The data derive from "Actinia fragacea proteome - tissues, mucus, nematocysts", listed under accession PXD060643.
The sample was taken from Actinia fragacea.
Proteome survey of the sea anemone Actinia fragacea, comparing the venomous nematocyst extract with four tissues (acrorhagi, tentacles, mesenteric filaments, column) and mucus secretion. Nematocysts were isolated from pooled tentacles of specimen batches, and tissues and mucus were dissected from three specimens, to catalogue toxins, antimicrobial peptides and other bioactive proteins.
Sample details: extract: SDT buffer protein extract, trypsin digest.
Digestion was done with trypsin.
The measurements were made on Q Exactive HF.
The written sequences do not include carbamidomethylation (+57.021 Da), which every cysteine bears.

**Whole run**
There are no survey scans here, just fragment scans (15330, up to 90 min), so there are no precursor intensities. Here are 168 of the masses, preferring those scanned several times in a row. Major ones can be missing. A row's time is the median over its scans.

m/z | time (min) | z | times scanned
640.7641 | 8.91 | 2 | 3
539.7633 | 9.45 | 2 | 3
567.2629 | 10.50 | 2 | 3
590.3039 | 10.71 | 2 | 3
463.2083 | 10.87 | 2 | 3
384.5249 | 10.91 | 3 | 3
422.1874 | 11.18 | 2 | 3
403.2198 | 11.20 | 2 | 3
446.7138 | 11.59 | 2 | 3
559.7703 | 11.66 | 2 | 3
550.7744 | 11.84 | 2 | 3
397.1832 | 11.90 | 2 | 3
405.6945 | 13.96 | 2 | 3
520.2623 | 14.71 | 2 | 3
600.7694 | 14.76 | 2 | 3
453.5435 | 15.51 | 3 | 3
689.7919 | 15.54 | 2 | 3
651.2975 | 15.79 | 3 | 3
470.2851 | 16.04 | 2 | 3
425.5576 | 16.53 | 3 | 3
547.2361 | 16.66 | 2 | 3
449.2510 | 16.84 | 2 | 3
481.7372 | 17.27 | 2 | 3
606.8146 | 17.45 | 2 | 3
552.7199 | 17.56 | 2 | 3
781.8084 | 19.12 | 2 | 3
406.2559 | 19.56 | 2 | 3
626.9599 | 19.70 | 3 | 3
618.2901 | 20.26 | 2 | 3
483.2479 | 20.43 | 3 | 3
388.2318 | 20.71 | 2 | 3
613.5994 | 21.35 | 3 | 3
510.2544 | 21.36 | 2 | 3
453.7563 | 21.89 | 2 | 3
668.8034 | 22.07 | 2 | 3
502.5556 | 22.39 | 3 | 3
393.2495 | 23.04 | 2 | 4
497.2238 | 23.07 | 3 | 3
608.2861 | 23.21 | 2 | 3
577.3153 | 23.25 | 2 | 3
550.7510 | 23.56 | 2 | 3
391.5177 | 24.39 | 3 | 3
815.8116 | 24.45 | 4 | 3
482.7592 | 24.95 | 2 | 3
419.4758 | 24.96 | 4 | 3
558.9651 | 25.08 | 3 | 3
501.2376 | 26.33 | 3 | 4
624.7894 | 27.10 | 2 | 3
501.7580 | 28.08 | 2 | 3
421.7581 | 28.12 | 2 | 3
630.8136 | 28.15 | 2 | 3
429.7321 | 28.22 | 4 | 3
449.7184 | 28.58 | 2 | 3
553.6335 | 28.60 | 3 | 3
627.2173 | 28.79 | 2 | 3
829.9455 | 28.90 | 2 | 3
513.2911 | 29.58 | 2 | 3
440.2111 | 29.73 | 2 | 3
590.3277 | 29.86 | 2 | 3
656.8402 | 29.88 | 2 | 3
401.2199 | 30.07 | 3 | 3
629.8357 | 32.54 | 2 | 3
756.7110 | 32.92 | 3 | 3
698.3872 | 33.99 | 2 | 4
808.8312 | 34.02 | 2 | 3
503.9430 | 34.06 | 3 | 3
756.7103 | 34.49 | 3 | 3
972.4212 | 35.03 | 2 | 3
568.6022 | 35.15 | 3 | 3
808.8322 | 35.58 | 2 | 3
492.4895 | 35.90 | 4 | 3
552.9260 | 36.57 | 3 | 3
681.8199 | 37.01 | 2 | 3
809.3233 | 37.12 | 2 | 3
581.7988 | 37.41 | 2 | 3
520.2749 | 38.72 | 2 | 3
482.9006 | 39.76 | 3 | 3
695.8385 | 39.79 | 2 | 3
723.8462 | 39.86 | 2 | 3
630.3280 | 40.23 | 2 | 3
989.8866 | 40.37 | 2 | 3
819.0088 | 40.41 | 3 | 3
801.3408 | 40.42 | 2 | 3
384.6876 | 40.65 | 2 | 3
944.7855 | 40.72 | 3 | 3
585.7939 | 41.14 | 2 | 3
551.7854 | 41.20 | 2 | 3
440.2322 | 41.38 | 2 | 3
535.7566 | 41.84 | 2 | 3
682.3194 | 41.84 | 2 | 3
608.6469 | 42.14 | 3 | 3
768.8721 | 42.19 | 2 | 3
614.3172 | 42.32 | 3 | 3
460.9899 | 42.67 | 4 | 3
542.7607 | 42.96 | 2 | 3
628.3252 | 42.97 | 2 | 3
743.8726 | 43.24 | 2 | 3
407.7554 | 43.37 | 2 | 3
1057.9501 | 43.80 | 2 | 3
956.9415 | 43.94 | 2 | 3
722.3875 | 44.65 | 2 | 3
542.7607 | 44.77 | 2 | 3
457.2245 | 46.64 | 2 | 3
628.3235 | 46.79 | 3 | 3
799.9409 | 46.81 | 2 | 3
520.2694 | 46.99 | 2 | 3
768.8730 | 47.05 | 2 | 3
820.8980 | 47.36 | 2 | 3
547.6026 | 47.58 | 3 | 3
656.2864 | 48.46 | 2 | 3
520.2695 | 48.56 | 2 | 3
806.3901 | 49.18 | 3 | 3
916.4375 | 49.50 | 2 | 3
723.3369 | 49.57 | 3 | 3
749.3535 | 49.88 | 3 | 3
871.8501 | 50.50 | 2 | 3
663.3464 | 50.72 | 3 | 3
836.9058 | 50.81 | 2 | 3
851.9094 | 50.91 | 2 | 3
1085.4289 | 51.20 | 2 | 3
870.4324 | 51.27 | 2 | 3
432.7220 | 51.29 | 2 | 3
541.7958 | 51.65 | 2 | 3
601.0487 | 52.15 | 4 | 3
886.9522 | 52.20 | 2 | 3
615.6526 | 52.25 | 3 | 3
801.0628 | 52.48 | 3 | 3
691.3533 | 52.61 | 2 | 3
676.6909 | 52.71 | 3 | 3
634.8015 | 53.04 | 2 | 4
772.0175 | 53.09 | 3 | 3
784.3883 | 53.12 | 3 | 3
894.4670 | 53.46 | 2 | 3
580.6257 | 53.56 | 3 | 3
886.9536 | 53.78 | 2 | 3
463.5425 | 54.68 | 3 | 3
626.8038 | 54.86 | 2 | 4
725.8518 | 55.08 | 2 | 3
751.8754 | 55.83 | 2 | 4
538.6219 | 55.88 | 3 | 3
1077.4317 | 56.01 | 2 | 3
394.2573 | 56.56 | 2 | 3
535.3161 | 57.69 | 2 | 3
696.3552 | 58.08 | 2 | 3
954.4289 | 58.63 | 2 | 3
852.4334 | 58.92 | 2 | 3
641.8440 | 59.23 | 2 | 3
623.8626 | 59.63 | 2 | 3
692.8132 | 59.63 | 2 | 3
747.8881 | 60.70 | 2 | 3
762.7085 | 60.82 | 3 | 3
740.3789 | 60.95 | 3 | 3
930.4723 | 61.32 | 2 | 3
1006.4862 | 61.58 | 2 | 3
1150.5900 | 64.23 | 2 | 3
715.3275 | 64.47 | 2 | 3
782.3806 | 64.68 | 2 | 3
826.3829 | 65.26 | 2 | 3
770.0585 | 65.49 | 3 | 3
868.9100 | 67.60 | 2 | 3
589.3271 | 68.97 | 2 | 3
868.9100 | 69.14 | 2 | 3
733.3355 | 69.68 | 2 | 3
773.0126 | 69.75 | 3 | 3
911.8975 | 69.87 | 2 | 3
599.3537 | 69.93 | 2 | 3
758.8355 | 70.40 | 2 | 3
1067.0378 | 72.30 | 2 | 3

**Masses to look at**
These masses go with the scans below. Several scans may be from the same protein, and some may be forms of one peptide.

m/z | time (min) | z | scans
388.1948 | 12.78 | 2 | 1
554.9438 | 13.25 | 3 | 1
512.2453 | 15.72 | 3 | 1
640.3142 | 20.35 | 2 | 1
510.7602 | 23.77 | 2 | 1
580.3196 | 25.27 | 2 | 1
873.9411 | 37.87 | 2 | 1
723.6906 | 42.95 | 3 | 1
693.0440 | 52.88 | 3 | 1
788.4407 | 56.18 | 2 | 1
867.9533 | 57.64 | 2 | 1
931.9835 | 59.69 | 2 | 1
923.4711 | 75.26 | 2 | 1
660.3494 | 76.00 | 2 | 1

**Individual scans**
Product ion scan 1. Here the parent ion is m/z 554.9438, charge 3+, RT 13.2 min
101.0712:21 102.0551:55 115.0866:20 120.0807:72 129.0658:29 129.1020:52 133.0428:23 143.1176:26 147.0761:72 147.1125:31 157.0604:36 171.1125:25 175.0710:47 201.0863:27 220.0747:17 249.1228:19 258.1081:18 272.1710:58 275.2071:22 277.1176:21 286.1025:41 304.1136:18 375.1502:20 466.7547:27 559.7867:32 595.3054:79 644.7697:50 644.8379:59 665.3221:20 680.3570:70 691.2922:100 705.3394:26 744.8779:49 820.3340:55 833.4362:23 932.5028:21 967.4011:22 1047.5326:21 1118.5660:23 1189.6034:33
Peptide call: SSEAVAADVKDEGEKK [99%]
Peak assignments:
immonium E	102.0551
y(1)-H2O	129.1020
int AV-CO	143.1176
a(2)	147.0761
y(1)	147.1125
b(2)-H2O	157.0604
int AV	171.1125
b(2)	175.0710
int EA	201.0863
int AAD	258.1081
y(2)	275.2071
b(3)-H2O	286.1025
b(3)	304.1136
b(4)	375.1502
y(8)++	466.7547
y(10)++	559.7867
y(11)++	595.3054
y(12)++	644.8379
y(13)++	680.3570
y(6)	705.3394
y(14)++	744.8779
y(7)	833.4362
y(8)	932.5028
y(9)	1047.5326
y(10)	1118.5660
y(11)	1189.6034

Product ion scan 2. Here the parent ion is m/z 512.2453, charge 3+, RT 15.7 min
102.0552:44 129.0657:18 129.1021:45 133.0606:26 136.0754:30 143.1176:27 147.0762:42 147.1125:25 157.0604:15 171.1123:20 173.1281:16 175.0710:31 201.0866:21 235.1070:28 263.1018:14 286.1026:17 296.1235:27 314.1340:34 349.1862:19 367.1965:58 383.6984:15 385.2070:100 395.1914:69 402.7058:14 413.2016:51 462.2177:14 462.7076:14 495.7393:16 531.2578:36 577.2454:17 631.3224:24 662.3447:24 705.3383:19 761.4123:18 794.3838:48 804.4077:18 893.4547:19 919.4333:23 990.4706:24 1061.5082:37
Against scan 1, the neutral mass is about 128.10 Da lighter. Recurring here: scan 1's b(2) and y(1). Moved by the same mass, divided by the ion's charge: that scan's y(6) to 577.2454 (y(5) here), y(7) to 705.3383 (y(6) here), y(8) to 804.4077 (y(7) here), y(8)++ to 402.7058 (y(7)++ here), y(9) to 919.4333 (y(8) here).
Peptide call: SSEAVAADVKDEGEK [99%]
Peak assignments:
immonium E	102.0552
y(1)-H2O	129.1021
a(2)	147.0762
y(1)	147.1125
b(2)-H2O	157.0604
b(2)	175.0710
b(3)-H2O	286.1026
y(7)++	402.7058
y(4)	462.2177
y(9)++	495.7393
y(10)++	531.2578
y(5)	577.2454
y(6)	705.3383
y(7)	804.4077
y(8)	919.4333
y(9)	990.4706
y(10)	1061.5082

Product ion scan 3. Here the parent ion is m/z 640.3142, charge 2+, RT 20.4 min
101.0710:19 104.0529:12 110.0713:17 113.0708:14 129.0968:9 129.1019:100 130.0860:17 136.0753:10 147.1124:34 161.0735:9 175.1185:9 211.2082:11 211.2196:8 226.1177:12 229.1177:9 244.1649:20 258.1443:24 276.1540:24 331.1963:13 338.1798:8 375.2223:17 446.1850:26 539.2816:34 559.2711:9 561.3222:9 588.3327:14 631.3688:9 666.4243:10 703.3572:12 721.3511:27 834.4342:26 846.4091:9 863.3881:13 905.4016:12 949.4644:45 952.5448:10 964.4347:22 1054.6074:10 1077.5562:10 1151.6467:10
Peptide call: unknown

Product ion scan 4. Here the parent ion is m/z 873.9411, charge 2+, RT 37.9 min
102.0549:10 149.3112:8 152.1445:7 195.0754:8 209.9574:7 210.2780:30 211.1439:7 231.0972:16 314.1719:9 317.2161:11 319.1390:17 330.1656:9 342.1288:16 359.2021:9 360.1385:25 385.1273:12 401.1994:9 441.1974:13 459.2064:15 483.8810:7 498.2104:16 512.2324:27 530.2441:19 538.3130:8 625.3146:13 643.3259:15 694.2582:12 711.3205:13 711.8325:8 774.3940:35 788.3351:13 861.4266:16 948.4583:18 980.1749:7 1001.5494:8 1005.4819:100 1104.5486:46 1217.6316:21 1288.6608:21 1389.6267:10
Peptide call: ETEVALVGSSPTSGDVAK [99%]
Peak assignments:
a(1)	102.0549
b(2)	231.0972
y(3)	317.2161
int TEV	330.1656
b(3)-H2O	342.1288
b(3)	360.1385
int TEVA	401.1994
b(4)-H2O	441.1974
b(4)	459.2064
b(5)-H2O	512.2324
b(5)	530.2441
b(6)-H2O	625.3146
b(6)	643.3259
y(8)	774.3940
y(9)	861.4266
y(10)	948.4583
y(11)	1005.4819
y(12)	1104.5486
y(13)	1217.6316
y(14)	1288.6608

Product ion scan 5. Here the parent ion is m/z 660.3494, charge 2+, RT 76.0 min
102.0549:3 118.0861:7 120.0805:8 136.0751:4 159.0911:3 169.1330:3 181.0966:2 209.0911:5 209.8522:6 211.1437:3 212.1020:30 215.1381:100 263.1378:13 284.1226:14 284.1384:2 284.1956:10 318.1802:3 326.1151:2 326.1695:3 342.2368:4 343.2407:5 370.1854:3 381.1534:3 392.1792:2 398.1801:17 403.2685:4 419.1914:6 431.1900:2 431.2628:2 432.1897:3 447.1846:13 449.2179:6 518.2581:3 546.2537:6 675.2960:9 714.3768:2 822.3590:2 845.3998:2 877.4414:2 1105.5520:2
Peptide call: LGLFPADYVEPV [99%]
Peak assignments:
immonium E	102.0549
y(1)	118.0861
immonium F	120.0805
immonium Y	136.0751
y(2)	215.1381
int YV	263.1378
int PAD	284.1226
b(3)	284.1956
int GLF	318.1802
y(3)-H2O	326.1695
int YVE	392.1792
a(4)	403.2685
int FPAD	431.1900
b(4)	431.2628
int PADY	447.1846
int PADYV	546.2537
int PADYVE	675.2960
b(7)	714.3768
b(8)	877.4414
b(10)	1105.5520

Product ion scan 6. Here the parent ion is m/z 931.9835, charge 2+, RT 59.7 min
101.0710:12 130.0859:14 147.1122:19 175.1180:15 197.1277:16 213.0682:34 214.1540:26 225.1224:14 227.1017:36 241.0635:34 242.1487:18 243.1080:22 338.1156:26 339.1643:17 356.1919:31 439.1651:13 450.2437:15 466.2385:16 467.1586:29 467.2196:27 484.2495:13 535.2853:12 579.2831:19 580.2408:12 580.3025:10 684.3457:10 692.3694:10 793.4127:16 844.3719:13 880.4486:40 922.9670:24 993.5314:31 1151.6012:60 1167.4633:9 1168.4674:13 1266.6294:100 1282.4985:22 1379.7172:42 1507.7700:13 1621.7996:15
Peptide call: QLNQIDGTLSTIEFQR [99%]
Peak assignments:
a(1)	101.0710
y(1)	175.1180
a(2)	214.1540
b(2)-NH3	225.1224
b(2)	242.1487
int NQ	243.1080
b(3)-NH3	339.1643
b(3)	356.1919
y(3)	450.2437
b(4)-H2O	466.2385
b(4)-NH3	467.2196
b(4)	484.2495
y(4)	579.2831
b(5)-NH3	580.3025
y(5)	692.3694
y(6)	793.4127
y(7)	880.4486
precursor-H2O++	922.9670
y(8)	993.5314
y(10)	1151.6012
y(11)	1266.6294
y(12)	1379.7172
y(13)	1507.7700
y(14)	1621.7996

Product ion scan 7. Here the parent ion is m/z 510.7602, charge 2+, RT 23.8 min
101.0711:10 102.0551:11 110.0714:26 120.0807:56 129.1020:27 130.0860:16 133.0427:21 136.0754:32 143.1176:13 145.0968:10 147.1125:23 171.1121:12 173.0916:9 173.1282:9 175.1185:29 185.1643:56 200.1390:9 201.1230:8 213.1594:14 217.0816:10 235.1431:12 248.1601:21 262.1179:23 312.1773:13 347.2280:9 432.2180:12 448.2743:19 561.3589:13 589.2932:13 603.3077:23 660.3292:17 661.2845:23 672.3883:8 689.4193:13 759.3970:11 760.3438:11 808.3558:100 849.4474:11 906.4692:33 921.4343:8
Peptide call: FNVATESPR [98%]
Peak assignments:
immonium E	102.0551
immonium F	120.0807
y(1)	175.1185
b(2)	262.1179
b(4)	432.2180
y(5)	589.2932
y(6)	660.3292
y(7)	759.3970

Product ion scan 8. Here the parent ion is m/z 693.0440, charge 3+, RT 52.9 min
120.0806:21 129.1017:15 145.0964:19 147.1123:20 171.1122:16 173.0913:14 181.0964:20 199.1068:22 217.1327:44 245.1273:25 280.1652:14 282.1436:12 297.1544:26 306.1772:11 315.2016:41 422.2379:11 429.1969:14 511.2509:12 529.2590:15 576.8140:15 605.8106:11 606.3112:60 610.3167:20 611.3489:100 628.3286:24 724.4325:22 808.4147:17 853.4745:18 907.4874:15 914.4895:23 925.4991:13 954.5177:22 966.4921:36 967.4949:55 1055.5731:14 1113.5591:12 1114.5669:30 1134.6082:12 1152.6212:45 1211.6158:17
Peptide call: VGGTAELPTVPTTELPAQPAK [90%]
Peak assignments:
a(2)	129.1017
int TA-CO	145.0964
y(1)	147.1123
int PT-CO	171.1122
int TA	173.0913
int PT-H2O	181.0964
int PT	199.1068
b(4)-H2O	297.1544
y(6)++	306.1772
y(3)	315.2016
int PTTE	429.1969
y(11)++	576.8140
b(7)-H2O	610.3167
y(6)	611.3489
b(7)	628.3286
y(7)	724.4325
b(9)-H2O	808.4147
y(8)	853.4745
b(10)-H2O	907.4874
b(10)	925.4991
y(9)	954.5177
y(10)	1055.5731
y(11)-H2O	1134.6082
y(11)	1152.6212

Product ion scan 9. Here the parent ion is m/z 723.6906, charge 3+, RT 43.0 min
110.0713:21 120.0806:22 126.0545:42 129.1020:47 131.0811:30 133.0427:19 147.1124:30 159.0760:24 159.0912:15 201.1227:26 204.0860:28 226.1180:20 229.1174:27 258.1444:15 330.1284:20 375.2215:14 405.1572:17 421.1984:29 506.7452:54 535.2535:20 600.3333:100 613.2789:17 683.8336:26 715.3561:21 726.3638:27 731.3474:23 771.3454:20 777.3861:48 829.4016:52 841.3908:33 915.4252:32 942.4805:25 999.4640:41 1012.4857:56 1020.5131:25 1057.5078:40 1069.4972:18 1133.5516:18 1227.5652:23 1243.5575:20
Peptide call: SAPKEEEIDIDLNDPQVEK [99%]
Peak assignments:
y(1)-H2O	129.1020
a(2)	131.0811
y(1)	147.1124
b(2)	159.0760
y(2)-H2O	258.1444
y(3)	375.2215
y(5)	600.3333
int PKEEE	613.2789
y(6)	715.3561
int PKEEEI	726.3638
b(7)	771.3454
y(7)	829.4016
y(8)	942.4805
b(9)	999.4640
y(9)	1057.5078
b(11)	1227.5652

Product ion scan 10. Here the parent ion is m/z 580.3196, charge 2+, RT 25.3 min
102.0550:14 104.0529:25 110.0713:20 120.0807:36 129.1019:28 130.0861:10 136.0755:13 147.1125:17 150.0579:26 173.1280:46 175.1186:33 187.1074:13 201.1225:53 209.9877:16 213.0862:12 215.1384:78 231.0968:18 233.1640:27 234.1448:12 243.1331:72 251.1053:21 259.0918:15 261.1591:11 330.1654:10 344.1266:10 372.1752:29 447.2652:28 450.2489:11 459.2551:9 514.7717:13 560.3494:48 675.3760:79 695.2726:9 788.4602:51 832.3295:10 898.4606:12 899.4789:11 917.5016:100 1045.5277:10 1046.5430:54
Peptide call: unassigned

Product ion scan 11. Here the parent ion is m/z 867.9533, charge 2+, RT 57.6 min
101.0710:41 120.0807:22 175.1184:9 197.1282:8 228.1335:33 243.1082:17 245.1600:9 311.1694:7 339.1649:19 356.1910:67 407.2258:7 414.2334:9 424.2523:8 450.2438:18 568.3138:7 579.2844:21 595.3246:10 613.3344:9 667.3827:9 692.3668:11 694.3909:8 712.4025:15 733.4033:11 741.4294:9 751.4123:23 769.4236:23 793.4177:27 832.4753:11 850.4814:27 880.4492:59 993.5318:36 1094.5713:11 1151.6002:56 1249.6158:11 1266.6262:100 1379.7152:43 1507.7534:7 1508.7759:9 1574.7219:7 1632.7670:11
Relative to scan 6, this peptide measures about 128.06 Da lighter. The peaks in common include scan 6's y(4), y(5), y(6), y(7), y(8), y(10), y(11) and y(12). Moved by the same mass: that scan's b(3) to 228.1335 (b(2) here), b(4) to 356.1910 (b(3) here).
Peptide call: LNQIDGTLSTIEFQR [99%]
Peak assignments:
immonium Q	101.0710
immonium F	120.0807
y(1)	175.1184
b(2)	228.1335
int NQ	243.1082
b(3)-NH3	339.1649
b(3)	356.1910
y(3)	450.2438
y(4)	579.2844
y(5)	692.3668
y(6)	793.4177
y(7)	880.4492
y(8)	993.5318
y(9)	1094.5713
y(10)	1151.6002
y(11)	1266.6262
y(12)	1379.7152

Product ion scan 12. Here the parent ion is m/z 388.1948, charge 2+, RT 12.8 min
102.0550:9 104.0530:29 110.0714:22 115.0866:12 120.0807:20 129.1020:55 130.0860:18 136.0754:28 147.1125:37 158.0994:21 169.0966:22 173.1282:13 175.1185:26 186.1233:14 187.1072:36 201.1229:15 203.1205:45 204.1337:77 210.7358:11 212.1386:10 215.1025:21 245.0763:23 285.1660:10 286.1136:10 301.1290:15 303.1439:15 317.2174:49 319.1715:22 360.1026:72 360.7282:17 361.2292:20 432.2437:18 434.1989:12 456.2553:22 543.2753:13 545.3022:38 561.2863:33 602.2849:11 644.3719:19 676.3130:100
Peptide call: VDEDIGK [99%]
Peak assignments:
immonium E	102.0550
y(1)-H2O	129.1020
y(1)-NH3	130.0860
y(1)	147.1125
y(2)-H2O	186.1233
a(2)	187.1072
y(2)	204.1337
b(2)	215.1025
y(3)	317.2174
int DED	360.1026
y(4)	432.2437
y(5)-H2O	543.2753
y(5)	561.2863
y(6)	676.3130

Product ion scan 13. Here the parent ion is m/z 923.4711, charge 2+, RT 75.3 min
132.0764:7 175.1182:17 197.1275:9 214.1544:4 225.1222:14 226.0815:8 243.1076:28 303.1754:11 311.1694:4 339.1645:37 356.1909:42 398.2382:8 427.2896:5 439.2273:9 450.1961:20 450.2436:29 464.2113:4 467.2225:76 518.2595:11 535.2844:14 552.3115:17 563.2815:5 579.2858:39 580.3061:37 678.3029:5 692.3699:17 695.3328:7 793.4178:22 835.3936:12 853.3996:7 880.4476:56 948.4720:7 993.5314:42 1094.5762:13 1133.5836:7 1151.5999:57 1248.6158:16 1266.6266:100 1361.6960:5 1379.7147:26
Compared with scan 6, this peptide measures about 17.02 Da lighter. Recurring here: scan 6's y(4), y(5), y(6), y(7), y(8), y(10), y(11) and y(12). Moved by the same mass: that scan's b(2) to 225.1222, b(3) to 339.1645, b(4) to 467.2225.
Peptide call: (-17.03)-QLNQIDGTLSTIEFQR [99%]
Peak assignments:
y(1)	175.1182
a(2)	197.1275
b(2)	225.1222
int NQ	243.1076
y(2)	303.1754
a(3)	311.1694
b(3)	339.1645
int LNQ	356.1909
a(4)	439.2273
b(4)-NH3	450.1961
y(3)	450.2436
b(4)	467.2225
int IEFQ	518.2595
a(5)	552.3115
b(5)-NH3	563.2815
y(4)	579.2858
b(5)	580.3061
b(6)-NH3	678.3029
y(5)	692.3699
b(6)	695.3328
y(6)	793.4178
b(8)-H2O	835.3936
b(8)	853.3996
y(7)	880.4476
b(9)-H2O	948.4720
y(8)	993.5314
y(9)	1094.5762
y(10)-H2O	1133.5836
y(10)	1151.5999
y(11)-H2O	1248.6158
y(11)	1266.6266
y(12)-H2O	1361.6960
y(12)	1379.7147

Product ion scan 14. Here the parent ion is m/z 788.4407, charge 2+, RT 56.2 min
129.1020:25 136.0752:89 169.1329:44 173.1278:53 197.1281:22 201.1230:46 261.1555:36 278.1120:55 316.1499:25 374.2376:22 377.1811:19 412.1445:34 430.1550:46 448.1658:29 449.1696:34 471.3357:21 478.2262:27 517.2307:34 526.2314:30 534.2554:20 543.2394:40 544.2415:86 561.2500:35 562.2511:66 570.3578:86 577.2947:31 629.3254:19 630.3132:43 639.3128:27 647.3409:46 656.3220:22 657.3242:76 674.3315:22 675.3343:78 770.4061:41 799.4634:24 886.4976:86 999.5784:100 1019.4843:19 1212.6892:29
Peptide call: SLYNVLSTQPVLNK [99%]
Peak assignments:
y(1)-H2O	129.1020
immonium Y	136.0752
a(2)	173.1278
b(2)	201.1230
y(2)	261.1555
y(3)	374.2376
int YNV	377.1811
b(4)	478.2262
y(5)	570.3578
b(5)	577.2947
y(7)	799.4634
y(8)	886.4976
y(9)	999.5784
y(11)	1212.6892

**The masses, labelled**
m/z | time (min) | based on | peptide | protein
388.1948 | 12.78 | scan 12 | VDEDIGK | Endoplasmin-like (A0A6P8IX34)
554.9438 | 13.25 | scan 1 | SSEAVAADVKDEGEKK | Claspin-like (A0A6P8HR02)
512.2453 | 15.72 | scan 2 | SSEAVAADVKDEGEK | Claspin-like (A0A6P8HR02)
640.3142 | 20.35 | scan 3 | unassigned | -
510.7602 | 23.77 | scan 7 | FNVATESPR | Ras-like protein RAS2 (A0A6P8H372)
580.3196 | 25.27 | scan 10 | unassigned | -
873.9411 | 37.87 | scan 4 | ETEVALVGSSPTSGDVAK | Heat shock protein beta-6-like (A0A6P8IQR8)
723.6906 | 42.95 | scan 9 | SAPKEEEIDIDLNDPQVEK | Claspin-like (A0A6P8HR02)
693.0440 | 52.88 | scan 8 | VGGTAELPTVPTTELPAQPAK | Charged multivesicular body protein 4b-like (A0A6P8IEC3)
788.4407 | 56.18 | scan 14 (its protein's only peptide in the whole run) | SLYNVLSTQPVLNK | Acid ceramidase (A0A6P8H9A2) (rests on one peptide)
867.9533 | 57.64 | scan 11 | LNQIDGTLSTIEFQR | Charged multivesicular body protein 4b-like (A0A6P8IEC3)
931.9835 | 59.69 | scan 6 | QLNQIDGTLSTIEFQR | Charged multivesicular body protein 4b-like (A0A6P8IEC3)
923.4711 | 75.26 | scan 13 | (-17.03)-QLNQIDGTLSTIEFQR | Charged multivesicular body protein 4b-like (A0A6P8IEC3)
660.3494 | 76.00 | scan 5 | LGLFPADYVEPV | Protein kinase C and casein kinase substrate in neurons protein 2-like (A0A6P8J4J8)

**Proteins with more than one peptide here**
- Scans 1, 2 and 9: 3 peptides of Claspin-like (LOC116292010, A0A6P8HR02, Actinia tenebrosa). These scans cover residues 190-205 and 222-240 of its 465 residues.
- Scans 6, 8, 11 and 13: 3 peptides of Charged multivesicular body protein 4b-like (LOC116300389, A0A6P8IEC3, Actinia tenebrosa). These scans cover residues 72-87 and 177-197 of its 217 residues.